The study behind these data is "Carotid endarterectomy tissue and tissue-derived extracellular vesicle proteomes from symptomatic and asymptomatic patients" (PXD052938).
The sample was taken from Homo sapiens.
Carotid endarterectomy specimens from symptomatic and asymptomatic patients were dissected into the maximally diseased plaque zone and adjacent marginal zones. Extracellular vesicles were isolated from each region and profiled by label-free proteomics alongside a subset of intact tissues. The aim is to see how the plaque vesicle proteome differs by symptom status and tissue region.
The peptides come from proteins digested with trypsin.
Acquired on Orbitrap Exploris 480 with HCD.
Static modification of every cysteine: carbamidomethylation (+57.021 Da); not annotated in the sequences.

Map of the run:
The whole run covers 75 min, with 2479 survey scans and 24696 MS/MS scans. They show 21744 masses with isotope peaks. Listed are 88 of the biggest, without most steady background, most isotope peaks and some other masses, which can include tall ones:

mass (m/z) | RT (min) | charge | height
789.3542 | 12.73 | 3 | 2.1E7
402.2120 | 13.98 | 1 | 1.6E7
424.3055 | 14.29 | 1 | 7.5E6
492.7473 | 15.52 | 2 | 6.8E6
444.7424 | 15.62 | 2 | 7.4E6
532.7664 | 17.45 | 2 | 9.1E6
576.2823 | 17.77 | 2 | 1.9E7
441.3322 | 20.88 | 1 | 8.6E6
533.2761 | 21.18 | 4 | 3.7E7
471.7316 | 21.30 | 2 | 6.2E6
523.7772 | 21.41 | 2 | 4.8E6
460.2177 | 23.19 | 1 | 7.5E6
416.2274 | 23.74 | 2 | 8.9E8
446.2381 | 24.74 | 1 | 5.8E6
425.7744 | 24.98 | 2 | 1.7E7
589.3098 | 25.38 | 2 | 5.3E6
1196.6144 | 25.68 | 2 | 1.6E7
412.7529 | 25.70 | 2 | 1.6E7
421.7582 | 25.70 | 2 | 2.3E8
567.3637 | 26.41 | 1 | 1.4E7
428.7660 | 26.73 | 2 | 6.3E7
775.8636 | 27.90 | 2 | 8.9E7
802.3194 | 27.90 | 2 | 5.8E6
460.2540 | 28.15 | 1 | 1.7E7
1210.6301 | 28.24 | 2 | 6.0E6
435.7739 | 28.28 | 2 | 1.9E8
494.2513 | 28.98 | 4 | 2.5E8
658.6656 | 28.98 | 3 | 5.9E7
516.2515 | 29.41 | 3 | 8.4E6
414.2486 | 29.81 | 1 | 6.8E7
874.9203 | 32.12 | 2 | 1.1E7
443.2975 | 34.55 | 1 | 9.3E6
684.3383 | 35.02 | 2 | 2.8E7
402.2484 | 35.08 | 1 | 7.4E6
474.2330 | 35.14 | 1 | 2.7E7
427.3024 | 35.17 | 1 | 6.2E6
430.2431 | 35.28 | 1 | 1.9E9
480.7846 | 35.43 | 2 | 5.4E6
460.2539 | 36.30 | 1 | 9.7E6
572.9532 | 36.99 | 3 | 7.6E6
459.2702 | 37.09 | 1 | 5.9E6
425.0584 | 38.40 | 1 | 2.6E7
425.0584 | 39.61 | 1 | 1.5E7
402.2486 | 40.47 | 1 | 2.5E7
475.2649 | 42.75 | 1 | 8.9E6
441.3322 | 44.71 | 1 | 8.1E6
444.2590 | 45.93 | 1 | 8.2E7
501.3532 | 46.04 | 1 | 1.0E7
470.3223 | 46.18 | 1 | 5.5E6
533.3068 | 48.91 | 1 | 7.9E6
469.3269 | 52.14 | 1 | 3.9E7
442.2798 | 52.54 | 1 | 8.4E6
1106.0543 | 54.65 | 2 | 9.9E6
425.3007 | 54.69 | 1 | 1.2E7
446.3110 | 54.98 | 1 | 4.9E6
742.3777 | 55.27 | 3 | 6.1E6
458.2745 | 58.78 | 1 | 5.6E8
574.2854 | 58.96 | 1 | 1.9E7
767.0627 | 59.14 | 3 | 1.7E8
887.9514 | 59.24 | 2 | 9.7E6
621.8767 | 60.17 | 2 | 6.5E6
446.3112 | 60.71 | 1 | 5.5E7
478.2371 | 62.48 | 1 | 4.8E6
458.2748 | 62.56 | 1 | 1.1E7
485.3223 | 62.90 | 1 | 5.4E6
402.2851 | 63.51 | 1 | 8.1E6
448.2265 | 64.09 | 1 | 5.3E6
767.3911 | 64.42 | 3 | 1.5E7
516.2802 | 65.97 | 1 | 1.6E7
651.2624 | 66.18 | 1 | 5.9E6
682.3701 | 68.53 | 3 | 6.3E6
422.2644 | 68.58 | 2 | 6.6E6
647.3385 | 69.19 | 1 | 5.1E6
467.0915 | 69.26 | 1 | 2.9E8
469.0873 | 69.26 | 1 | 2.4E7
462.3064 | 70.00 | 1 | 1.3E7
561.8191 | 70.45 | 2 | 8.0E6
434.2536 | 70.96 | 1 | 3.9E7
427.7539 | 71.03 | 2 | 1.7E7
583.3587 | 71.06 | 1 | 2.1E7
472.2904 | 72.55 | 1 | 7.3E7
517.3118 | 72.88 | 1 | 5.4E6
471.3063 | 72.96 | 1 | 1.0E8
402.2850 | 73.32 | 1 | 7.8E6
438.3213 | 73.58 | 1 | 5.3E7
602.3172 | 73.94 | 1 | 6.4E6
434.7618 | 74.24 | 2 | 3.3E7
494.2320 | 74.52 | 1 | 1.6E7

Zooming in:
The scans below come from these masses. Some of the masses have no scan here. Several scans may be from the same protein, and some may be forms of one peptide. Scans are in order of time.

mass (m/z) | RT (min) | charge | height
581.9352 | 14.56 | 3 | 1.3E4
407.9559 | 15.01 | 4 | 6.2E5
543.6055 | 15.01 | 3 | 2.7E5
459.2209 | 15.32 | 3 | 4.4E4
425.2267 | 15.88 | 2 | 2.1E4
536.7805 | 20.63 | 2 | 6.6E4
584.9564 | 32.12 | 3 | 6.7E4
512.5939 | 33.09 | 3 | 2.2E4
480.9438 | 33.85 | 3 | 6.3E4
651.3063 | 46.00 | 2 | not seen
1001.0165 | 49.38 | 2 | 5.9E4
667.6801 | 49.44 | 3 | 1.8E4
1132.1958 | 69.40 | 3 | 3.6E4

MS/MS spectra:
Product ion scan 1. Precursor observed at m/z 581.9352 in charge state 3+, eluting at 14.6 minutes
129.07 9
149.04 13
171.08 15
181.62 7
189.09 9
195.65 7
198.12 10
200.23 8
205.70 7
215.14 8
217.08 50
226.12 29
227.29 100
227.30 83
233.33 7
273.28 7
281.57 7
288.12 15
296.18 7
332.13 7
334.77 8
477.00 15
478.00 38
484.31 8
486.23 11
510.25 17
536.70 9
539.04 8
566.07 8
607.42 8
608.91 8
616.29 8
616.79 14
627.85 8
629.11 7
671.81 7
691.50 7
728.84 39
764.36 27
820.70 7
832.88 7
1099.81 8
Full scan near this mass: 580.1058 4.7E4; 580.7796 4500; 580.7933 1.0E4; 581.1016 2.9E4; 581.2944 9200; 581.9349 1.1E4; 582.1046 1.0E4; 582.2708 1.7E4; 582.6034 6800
Peptide: TDAPQPDVKEEEEEK
Probability: 0.90
Assignments:
129.07 9 unassigned
149.04 13 unassigned
171.08 15 unassigned
181.62 7 unassigned
189.09 9 a_2
195.65 7 unassigned
198.12 10 unassigned
200.23 8 unassigned
205.70 7 unassigned
215.14 8 unassigned
217.08 50 b_2
226.12 29 unassigned
227.29 100 unassigned
227.30 83 unassigned
233.33 7 unassigned
273.28 7 unassigned
281.57 7 unassigned
288.12 15 b_3
296.18 7 unassigned
332.13 7 unassigned
334.77 8 unassigned
477.00 15 unassigned
478.00 38 unassigned
484.31 8 unassigned
486.23 11 y_12³⁺
510.25 17 y_8²⁺
536.70 9 unassigned
539.04 8 unassigned
566.07 8 unassigned
607.42 8 unassigned
608.91 8 unassigned
616.29 8 y_10²⁺
616.79 14 unassigned
627.85 8 unassigned
629.11 7 unassigned
671.81 7 y_11-NH3²⁺
691.50 7 unassigned
728.84 39 y_12²⁺
764.36 27 y_13²⁺
820.70 7 unassigned
832.88 7 unassigned
1099.81 8 unassigned

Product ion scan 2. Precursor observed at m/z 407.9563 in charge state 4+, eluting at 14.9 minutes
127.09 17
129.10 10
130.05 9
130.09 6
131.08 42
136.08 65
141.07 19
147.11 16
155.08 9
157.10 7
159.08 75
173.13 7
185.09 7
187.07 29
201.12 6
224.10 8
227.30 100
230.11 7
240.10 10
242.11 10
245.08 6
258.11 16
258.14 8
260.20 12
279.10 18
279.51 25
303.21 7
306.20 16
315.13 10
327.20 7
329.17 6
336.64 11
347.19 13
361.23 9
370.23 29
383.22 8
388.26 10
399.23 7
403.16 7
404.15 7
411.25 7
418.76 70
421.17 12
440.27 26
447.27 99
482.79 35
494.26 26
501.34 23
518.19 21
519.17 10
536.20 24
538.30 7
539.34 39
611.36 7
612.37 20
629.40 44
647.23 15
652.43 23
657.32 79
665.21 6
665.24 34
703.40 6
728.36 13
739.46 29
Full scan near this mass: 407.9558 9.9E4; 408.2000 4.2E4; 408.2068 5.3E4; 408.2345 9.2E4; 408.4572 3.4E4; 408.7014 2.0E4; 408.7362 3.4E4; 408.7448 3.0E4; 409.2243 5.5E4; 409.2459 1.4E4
Peptide: QEYDEAGPSIVHRK
Probability: 0.99
Assignments:
127.09 17 internal GP-CO
129.10 10 y_1-H2O
130.05 9 unassigned
130.09 6 y_1-NH3
131.08 42 unassigned
136.08 65 immonium Y
141.07 19 unassigned
147.11 16 y_1
155.08 9 internal GP
157.10 7 internal PS-CO
159.08 75 unassigned
173.13 7 internal SI-CO
185.09 7 internal PS
187.07 29 unassigned
201.12 6 internal SI
224.10 8 internal GPS-H2O
227.30 100 unassigned
230.11 7 a_2
240.10 10 b_2-H2O
242.11 10 internal GPS
245.08 6 internal DE
258.11 16 b_2
258.14 8 unassigned
260.20 12 unassigned
279.10 18 internal YD
279.51 25 y_7³⁺
303.21 7 y_2
306.20 16 unassigned
315.13 10 unassigned
327.20 7 unassigned
329.17 6 unassigned
336.64 11 unassigned
347.19 13 unassigned
361.23 9 y_6-H2O²⁺
370.23 29 y_6²⁺
383.22 8 unassigned
388.26 10 unassigned
399.23 7 unassigned
403.16 7 b_3-H2O
404.15 7 b_3-NH3
411.25 7 unassigned
418.76 70 y_7²⁺
421.17 12 b_3
440.27 26 y_3
447.27 99 y_8²⁺
482.79 35 y_9²⁺
494.26 26 unassigned
501.34 23 unassigned
518.19 21 b_4-H2O
519.17 10 b_4-NH3
536.20 24 b_4
538.30 7 y_10-H2O²⁺
539.34 39 y_4
611.36 7 unassigned
612.37 20 unassigned
629.40 44 unassigned
647.23 15 b_5-H2O
652.43 23 y_5
657.32 79 unassigned
665.21 6 unassigned
665.24 34 b_5
703.40 6 unassigned
728.36 13 unassigned
739.46 29 y_6
Likely interfering peptide: SAYFAEK (2+), giving 159.08 = b_2, 347.19 = y_3, 494.26 = y_4, 657.32 = y_5, 728.36 = y_6

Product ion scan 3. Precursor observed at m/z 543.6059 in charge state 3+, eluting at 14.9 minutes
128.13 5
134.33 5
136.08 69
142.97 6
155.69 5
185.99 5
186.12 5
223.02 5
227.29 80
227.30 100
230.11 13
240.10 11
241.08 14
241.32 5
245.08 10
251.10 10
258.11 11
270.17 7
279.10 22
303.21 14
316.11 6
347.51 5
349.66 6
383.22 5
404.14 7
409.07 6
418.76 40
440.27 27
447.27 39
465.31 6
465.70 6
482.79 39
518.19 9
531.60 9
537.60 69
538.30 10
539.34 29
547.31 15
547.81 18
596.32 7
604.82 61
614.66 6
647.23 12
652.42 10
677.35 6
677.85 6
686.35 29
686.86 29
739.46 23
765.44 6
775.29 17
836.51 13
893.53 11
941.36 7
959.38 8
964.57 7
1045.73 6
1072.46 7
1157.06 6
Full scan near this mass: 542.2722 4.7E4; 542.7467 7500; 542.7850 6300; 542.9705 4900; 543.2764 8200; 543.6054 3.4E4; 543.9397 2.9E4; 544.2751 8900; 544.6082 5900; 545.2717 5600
Same neutral mass as scan 2, at another charge and at about the same time. Recurring here: that scan's y_2, y_3, y_4, y_5, y_6, y_7²⁺, y_8²⁺ and y_9²⁺.
Peptide: QEYDEAGPSIVHRK
Probability: 0.99
Assignments:
128.13 5 unassigned
134.33 5 unassigned
136.08 69 immonium Y
142.97 6 unassigned
155.69 5 unassigned
185.99 5 unassigned
186.12 5 unassigned
223.02 5 unassigned
227.29 80 unassigned
227.30 100 unassigned
230.11 13 a_2
240.10 11 b_2-H2O
241.08 14 b_2-NH3
241.32 5 unassigned
245.08 10 internal DE
251.10 10 internal YD-CO
258.11 11 b_2
270.17 7 y_4²⁺
279.10 22 internal YD
303.21 14 y_2
316.11 6 internal DEA
347.51 5 unassigned
349.66 6 unassigned
383.22 5 unassigned
404.14 7 b_3-NH3
409.07 6 unassigned
418.76 40 y_7²⁺
440.27 27 y_3
447.27 39 y_8²⁺
465.31 6 unassigned
465.70 6 unassigned
482.79 39 y_9²⁺
518.19 9 b_4-H2O
531.60 9 unassigned
537.60 69 parent-H2O³⁺
538.30 10 y_10-H2O²⁺
539.34 29 y_4
547.31 15 y_10²⁺
547.81 18 y_10²⁺ isotope
596.32 7 unassigned
604.82 61 y_11²⁺
614.66 6 unassigned
647.23 12 b_5-H2O
652.42 10 y_5
677.35 6 y_12-H2O²⁺
677.85 6 y_12-NH3²⁺
686.35 29 y_12²⁺
686.86 29 y_12²⁺ isotope
739.46 23 y_6
765.44 6 unassigned
775.29 17 b_7-H2O
836.51 13 y_7
893.53 11 y_8
941.36 7 unassigned
959.38 8 b_9-H2O
964.57 7 y_9
1045.73 6 unassigned
1072.46 7 b_10-H2O
1157.06 6 unassigned

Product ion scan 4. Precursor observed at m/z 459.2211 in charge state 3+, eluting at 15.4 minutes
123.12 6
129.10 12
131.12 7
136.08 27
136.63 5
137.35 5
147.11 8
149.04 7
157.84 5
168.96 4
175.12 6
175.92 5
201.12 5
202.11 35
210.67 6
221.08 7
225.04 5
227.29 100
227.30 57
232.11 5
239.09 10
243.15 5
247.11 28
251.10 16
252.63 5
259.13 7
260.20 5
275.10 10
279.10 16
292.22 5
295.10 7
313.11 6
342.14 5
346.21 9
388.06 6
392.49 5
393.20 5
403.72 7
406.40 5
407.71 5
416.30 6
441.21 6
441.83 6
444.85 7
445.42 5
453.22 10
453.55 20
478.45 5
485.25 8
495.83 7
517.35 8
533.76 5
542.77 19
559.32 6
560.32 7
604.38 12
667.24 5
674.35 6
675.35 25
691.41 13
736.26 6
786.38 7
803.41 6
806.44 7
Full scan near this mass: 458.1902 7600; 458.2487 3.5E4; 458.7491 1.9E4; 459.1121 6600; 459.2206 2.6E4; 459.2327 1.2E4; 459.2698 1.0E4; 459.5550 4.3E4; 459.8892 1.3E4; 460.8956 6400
Peptide: QYDYDSSTIRK
Probability: 0.99
Assignments:
123.12 6 unassigned
129.10 12 y_1-H2O
131.12 7 unassigned
136.08 27 immonium Y
136.63 5 unassigned
137.35 5 unassigned
147.11 8 y_1
149.04 7 unassigned
157.84 5 unassigned
168.96 4 unassigned
175.12 6 unassigned
175.92 5 unassigned
201.12 5 unassigned
202.11 35 unassigned
210.67 6 unassigned
221.08 7 unassigned
225.04 5 unassigned
227.29 100 unassigned
227.30 57 unassigned
232.11 5 unassigned
239.09 10 unassigned
243.15 5 unassigned
247.11 28 unassigned
251.10 16 unassigned
252.63 5 unassigned
259.13 7 unassigned
260.20 5 unassigned
275.10 10 b_2-NH3
279.10 16 unassigned
292.22 5 unassigned
295.10 7 unassigned
313.11 6 unassigned
342.14 5 unassigned
346.21 9 y_6²⁺
388.06 6 unassigned
392.49 5 unassigned
393.20 5 unassigned
403.72 7 y_7²⁺
406.40 5 unassigned
407.71 5 unassigned
416.30 6 y_3
441.21 6 unassigned
441.83 6 unassigned
444.85 7 unassigned
445.42 5 unassigned
453.22 10 parent-H2O³⁺
453.55 20 unassigned
478.45 5 unassigned
485.25 8 y_8²⁺
495.83 7 unassigned
517.35 8 y_4
533.76 5 y_9-H2O²⁺
542.77 19 y_9²⁺
559.32 6 unassigned
560.32 7 unassigned
604.38 12 y_5
667.24 5 b_5-H2O
674.35 6 unassigned
675.35 25 unassigned
691.41 13 y_6
736.26 6 unassigned
786.38 7 unassigned
803.41 6 unassigned
806.44 7 y_7

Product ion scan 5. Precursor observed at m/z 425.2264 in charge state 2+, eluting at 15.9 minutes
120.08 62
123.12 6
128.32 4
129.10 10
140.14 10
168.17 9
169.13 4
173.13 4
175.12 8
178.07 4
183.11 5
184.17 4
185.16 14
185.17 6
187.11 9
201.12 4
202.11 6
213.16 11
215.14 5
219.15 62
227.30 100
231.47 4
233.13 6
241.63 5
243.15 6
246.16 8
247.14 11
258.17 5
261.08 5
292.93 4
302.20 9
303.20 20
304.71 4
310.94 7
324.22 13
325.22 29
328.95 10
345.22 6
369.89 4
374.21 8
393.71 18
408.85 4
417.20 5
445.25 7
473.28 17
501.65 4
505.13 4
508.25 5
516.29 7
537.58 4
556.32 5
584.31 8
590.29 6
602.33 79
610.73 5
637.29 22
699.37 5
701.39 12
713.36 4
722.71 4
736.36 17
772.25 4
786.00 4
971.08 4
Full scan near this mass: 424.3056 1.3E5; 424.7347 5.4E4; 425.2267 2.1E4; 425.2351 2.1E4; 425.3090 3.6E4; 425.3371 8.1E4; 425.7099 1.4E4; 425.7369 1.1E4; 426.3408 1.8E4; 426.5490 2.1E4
Peptide: IVEW[+3.9949]NGK
Probability: 0.40
Assignments:
120.08 62 unassigned
123.12 6 unassigned
128.32 4 unassigned
129.10 10 y_1-H2O
140.14 10 unassigned
168.17 9 unassigned
169.13 4 unassigned
173.13 4 unassigned
175.12 8 unassigned
178.07 4 unassigned
183.11 5 unassigned
184.17 4 unassigned
185.16 14 a_2
185.17 6 unassigned
187.11 9 y_2-NH3
201.12 4 unassigned
202.11 6 unassigned
213.16 11 b_2
215.14 5 unassigned
219.15 62 unassigned
227.30 100 unassigned
231.47 4 unassigned
233.13 6 unassigned
241.63 5 unassigned
243.15 6 unassigned
246.16 8 unassigned
247.14 11 unassigned
258.17 5 unassigned
261.08 5 unassigned
292.93 4 unassigned
302.20 9 unassigned
303.20 20 unassigned
304.71 4 unassigned
310.94 7 unassigned
324.22 13 unassigned
325.22 29 unassigned
328.95 10 unassigned
345.22 6 unassigned
369.89 4 unassigned
374.21 8 unassigned
393.71 18 unassigned
408.85 4 unassigned
417.20 5 unassigned
445.25 7 unassigned
473.28 17 unassigned
501.65 4 unassigned
505.13 4 unassigned
508.25 5 y_4
516.29 7 unassigned
537.58 4 unassigned
556.32 5 unassigned
584.31 8 unassigned
590.29 6 unassigned
602.33 79 unassigned
610.73 5 unassigned
637.29 22 y_5
699.37 5 unassigned
701.39 12 unassigned
713.36 4 unassigned
722.71 4 unassigned
736.36 17 y_6
772.25 4 unassigned
786.00 4 unassigned
971.08 4 unassigned

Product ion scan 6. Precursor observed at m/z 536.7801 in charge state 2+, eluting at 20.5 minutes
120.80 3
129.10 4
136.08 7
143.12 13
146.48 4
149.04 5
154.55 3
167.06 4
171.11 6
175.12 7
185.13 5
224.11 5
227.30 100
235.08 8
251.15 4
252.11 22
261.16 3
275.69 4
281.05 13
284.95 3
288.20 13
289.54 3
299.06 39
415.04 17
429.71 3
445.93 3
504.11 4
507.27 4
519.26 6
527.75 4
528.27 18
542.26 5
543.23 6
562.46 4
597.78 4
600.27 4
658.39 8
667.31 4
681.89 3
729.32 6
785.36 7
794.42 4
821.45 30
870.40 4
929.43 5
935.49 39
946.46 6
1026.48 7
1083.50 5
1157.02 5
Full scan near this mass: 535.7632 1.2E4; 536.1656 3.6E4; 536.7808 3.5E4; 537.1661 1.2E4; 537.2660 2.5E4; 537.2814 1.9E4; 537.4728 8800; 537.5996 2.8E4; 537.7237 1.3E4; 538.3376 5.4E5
Peptide: HNYQLELR
Probability: 0.99
Assignments:
120.80 3 unassigned
129.10 4 unassigned
136.08 7 immonium Y
143.12 13 unassigned
146.48 4 unassigned
149.04 5 unassigned
154.55 3 unassigned
167.06 4 unassigned
171.11 6 unassigned
175.12 7 y_1
185.13 5 unassigned
224.11 5 a_2
227.30 100 unassigned
235.08 8 b_2-NH3
251.15 4 unassigned
252.11 22 b_2
261.16 3 unassigned
275.69 4 unassigned
281.05 13 unassigned
284.95 3 unassigned
288.20 13 y_2
289.54 3 unassigned
299.06 39 unassigned
415.04 17 unassigned
429.71 3 unassigned
445.93 3 unassigned
504.11 4 unassigned
507.27 4 unassigned
519.26 6 unassigned
527.75 4 unassigned
528.27 18 parent-NH3²⁺
542.26 5 unassigned
543.23 6 b_4
562.46 4 unassigned
597.78 4 unassigned
600.27 4 unassigned
658.39 8 y_5
667.31 4 unassigned
681.89 3 unassigned
729.32 6 unassigned
785.36 7 b_6
794.42 4 unassigned
821.45 30 y_6
870.40 4 unassigned
929.43 5 unassigned
935.49 39 y_7
946.46 6 unassigned
1026.48 7 unassigned
1083.50 5 unassigned
1157.02 5 unassigned
Likely interfering peptide: AVEVQGPSLESGDHGK (3+), giving 171.11 = b_2, 600.27 = y_6, 729.32 = y_7, 929.43 = y_9, 1026.48 = y_10, 1083.50 = y_11

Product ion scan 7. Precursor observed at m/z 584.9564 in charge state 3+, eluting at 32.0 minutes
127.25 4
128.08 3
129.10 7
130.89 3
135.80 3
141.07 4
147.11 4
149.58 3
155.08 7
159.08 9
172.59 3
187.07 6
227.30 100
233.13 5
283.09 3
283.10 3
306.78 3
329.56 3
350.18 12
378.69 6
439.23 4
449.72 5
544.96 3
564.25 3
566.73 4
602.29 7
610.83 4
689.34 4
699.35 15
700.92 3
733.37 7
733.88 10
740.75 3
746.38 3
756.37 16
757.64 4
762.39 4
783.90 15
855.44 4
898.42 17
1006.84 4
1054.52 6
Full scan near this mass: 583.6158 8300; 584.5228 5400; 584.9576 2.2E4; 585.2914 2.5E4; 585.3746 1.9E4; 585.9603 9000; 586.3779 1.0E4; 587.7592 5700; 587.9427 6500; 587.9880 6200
Peptide: GETPRVEEVGPYTYR
Probability: 0.99
Assignments:
127.25 4 unassigned
128.08 3 unassigned
129.10 7 unassigned
130.89 3 unassigned
135.80 3 unassigned
141.07 4 unassigned
147.11 4 unassigned
149.58 3 unassigned
155.08 7 unassigned
159.08 9 a_2
172.59 3 unassigned
187.07 6 b_2
227.30 100 unassigned
233.13 5 unassigned
283.09 3 unassigned
283.10 3 unassigned
306.78 3 unassigned
329.56 3 unassigned
350.18 12 y_5²⁺
378.69 6 y_6²⁺
439.23 4 y_3
449.72 5 b_8²⁺
544.96 3 unassigned
564.25 3 unassigned
566.73 4 unassigned
602.29 7 y_4
610.83 4 unassigned
689.34 4 unassigned
699.35 15 y_5
700.92 3 unassigned
733.37 7 y_12²⁺
733.88 10 y_12²⁺ isotope
740.75 3 unassigned
746.38 3 unassigned
756.37 16 y_6
757.64 4 unassigned
762.39 4 unassigned
783.90 15 y_13²⁺
855.44 4 y_7
898.42 17 b_8
1006.84 4 unassigned
1054.52 6 b_10

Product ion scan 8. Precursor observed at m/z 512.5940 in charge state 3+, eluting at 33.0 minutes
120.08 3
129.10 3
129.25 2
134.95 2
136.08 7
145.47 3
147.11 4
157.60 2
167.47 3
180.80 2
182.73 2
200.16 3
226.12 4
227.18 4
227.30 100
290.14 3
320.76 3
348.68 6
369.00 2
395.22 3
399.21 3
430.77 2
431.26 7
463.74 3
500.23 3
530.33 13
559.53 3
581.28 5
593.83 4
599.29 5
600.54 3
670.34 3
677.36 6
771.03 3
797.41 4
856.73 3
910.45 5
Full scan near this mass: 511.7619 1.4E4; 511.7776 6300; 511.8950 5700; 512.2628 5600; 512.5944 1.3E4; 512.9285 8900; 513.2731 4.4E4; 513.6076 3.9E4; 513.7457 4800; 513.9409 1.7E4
Peptide: NFHTVPYM[+15.9949]VGINK
Probability: 0.99
Assignments:
120.08 3 immonium F
129.10 3 y_1-H2O
129.25 2 unassigned
134.95 2 unassigned
136.08 7 immonium Y
145.47 3 unassigned
147.11 4 y_1
157.60 2 unassigned
167.47 3 unassigned
180.80 2 unassigned
182.73 2 unassigned
200.16 3 unassigned
226.12 4 unassigned
227.18 4 unassigned
227.30 100 unassigned
290.14 3 unassigned
320.76 3 unassigned
348.68 6 b_6²⁺
369.00 2 unassigned
395.22 3 unassigned
399.21 3 unassigned
430.77 2 unassigned
431.26 7 y_4
463.74 3 unassigned
500.23 3 b_4
530.33 13 y_5
559.53 3 unassigned
581.28 5 b_5-H2O
593.83 4 unassigned
599.29 5 b_5
600.54 3 unassigned
670.34 3 unassigned
677.36 6 y_6
771.03 3 unassigned
797.41 4 unassigned
856.73 3 unassigned
910.45 5 unassigned

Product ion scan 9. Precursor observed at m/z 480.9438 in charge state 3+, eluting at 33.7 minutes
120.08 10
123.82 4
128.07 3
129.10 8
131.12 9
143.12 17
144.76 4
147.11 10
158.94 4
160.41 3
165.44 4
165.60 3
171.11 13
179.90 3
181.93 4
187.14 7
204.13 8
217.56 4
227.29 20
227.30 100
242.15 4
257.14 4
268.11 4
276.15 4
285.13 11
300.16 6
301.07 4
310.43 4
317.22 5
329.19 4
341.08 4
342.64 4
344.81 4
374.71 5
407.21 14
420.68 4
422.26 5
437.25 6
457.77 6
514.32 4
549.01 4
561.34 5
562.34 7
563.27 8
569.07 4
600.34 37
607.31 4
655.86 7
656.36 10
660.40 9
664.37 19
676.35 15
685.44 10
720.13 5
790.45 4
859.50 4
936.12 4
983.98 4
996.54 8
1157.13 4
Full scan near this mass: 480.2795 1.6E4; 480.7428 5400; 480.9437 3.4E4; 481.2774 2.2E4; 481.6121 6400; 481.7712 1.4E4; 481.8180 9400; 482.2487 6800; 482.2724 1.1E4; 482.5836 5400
Peptide: IQGDLAGRAEILGK
Probability: 0.99
Assignments:
120.08 10 unassigned
123.82 4 unassigned
128.07 3 unassigned
129.10 8 y_1-H2O
131.12 9 unassigned
143.12 17 unassigned
144.76 4 unassigned
147.11 10 y_1
158.94 4 unassigned
160.41 3 unassigned
165.44 4 unassigned
165.60 3 unassigned
171.11 13 unassigned
179.90 3 unassigned
181.93 4 unassigned
187.14 7 unassigned
204.13 8 y_2
217.56 4 unassigned
227.29 20 unassigned
227.30 100 unassigned
242.15 4 b_2
257.14 4 unassigned
268.11 4 unassigned
276.15 4 unassigned
285.13 11 unassigned
300.16 6 internal DLA
301.07 4 unassigned
310.43 4 unassigned
317.22 5 y_3
329.19 4 unassigned
341.08 4 unassigned
342.64 4 unassigned
344.81 4 unassigned
374.71 5 unassigned
407.21 14 unassigned
420.68 4 unassigned
422.26 5 y_8²⁺
437.25 6 unassigned
457.77 6 y_9²⁺
514.32 4 y_10²⁺
549.01 4 unassigned
561.34 5 unassigned
562.34 7 unassigned
563.27 8 unassigned
569.07 4 unassigned
600.34 37 y_12²⁺
607.31 4 unassigned
655.86 7 y_13-NH3²⁺
656.36 10 y_13-NH3²⁺ isotope
660.40 9 unassigned
664.37 19 y_13²⁺
676.35 15 unassigned
685.44 10 unassigned
720.13 5 unassigned
790.45 4 unassigned
859.50 4 unassigned
936.12 4 unassigned
983.98 4 unassigned
996.54 8 unassigned
1157.13 4 unassigned

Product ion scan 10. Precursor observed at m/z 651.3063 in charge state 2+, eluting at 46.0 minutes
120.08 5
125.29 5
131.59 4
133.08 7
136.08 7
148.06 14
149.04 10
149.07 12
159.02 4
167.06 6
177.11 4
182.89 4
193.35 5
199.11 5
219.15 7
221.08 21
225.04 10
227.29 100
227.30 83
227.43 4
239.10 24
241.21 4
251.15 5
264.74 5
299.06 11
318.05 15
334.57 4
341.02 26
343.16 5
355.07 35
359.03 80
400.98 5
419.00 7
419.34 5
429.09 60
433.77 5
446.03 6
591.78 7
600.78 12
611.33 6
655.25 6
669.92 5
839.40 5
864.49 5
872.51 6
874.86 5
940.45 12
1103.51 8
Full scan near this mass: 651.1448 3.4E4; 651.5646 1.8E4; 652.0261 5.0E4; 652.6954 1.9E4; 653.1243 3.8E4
Peptide: TPYTIM[+15.9949]FGP[+15.9949]DK
Probability: 0.35
Assignments:
120.08 5 immonium F
125.29 5 unassigned
131.59 4 unassigned
133.08 7 unassigned
136.08 7 immonium Y
148.06 14 unassigned
149.04 10 unassigned
149.07 12 unassigned
159.02 4 unassigned
167.06 6 unassigned
177.11 4 unassigned
182.89 4 unassigned
193.35 5 unassigned
199.11 5 b_2
219.15 7 unassigned
221.08 21 unassigned
225.04 10 unassigned
227.29 100 unassigned
227.30 83 unassigned
227.43 4 unassigned
239.10 24 unassigned
241.21 4 unassigned
251.15 5 unassigned
264.74 5 unassigned
299.06 11 unassigned
318.05 15 unassigned
334.57 4 unassigned
341.02 26 unassigned
343.16 5 unassigned
355.07 35 unassigned
359.03 80 unassigned
400.98 5 unassigned
419.00 7 unassigned
419.34 5 unassigned
429.09 60 unassigned
433.77 5 unassigned
446.03 6 unassigned
591.78 7 y_10-H2O²⁺
600.78 12 y_10²⁺
611.33 6 unassigned
655.25 6 unassigned
669.92 5 unassigned
839.40 5 y_7
864.49 5 unassigned
872.51 6 unassigned
874.86 5 unassigned
940.45 12 y_8
1103.51 8 y_9

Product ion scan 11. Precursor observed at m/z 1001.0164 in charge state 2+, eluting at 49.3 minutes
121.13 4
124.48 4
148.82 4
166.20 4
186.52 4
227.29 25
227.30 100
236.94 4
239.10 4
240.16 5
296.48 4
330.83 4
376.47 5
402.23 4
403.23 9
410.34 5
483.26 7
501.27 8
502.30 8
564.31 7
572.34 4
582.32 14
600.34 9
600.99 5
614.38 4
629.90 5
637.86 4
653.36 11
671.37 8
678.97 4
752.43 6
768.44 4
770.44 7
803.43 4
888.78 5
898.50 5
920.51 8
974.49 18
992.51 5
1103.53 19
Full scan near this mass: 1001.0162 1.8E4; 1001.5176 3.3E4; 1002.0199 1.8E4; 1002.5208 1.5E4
Peptide: GTGLTAVAVQEGNSDVVEVR
Probability: 0.90
Assignments:
121.13 4 unassigned
124.48 4 unassigned
148.82 4 unassigned
166.20 4 unassigned
186.52 4 unassigned
227.29 25 unassigned
227.30 100 unassigned
236.94 4 unassigned
239.10 4 unassigned
240.16 5 unassigned
296.48 4 unassigned
330.83 4 unassigned
376.47 5 unassigned
402.23 4 unassigned
403.23 9 y_3
410.34 5 unassigned
483.26 7 b_6-H2O
501.27 8 b_6
502.30 8 y_4
564.31 7 unassigned
572.34 4 a_7
582.32 14 b_7-H2O
600.34 9 b_7
600.99 5 unassigned
614.38 4 unassigned
629.90 5 unassigned
637.86 4 unassigned
653.36 11 b_8-H2O
671.37 8 b_8
678.97 4 unassigned
752.43 6 b_9-H2O
768.44 4 unassigned
770.44 7 b_9
803.43 4 y_7
888.78 5 unassigned
898.50 5 b_10
920.51 8 unassigned
974.49 18 y_9
992.51 5 unassigned
1103.53 19 y_10

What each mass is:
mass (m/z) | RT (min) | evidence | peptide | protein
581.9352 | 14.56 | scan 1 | TDAPQPDVKEEEEEK | CANX
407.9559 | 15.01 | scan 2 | QEYDEAGPSIVHRK | ACTA2 (or a close relative)
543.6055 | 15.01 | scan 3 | QEYDEAGPSIVHRK | ACTA2 (or a close relative)
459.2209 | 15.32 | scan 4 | QYDYDSSTIRK | NIBAN1
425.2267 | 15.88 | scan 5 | IVEW[+3.9949]NGK (only a guess) | SCARB2, if the peptide is right
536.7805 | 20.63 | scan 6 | HNYQLELR | HLA-DQB1
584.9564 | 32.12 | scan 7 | GETPRVEEVGPYTYR | SCARB2
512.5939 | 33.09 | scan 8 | NFHTVPYM[+15.9949]VGINK | CES1
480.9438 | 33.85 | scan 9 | IQGDLAGRAEILGK | JAM3
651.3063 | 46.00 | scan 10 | TPYTIM[+15.9949]FGP[+15.9949]DK (only a guess) | CANX, if the peptide is right
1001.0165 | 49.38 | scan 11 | GTGLTAVAVQEGNSDVVEVR | SUSD2
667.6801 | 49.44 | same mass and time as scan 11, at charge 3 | GTGLTAVAVQEGNSDVVEVR | SUSD2
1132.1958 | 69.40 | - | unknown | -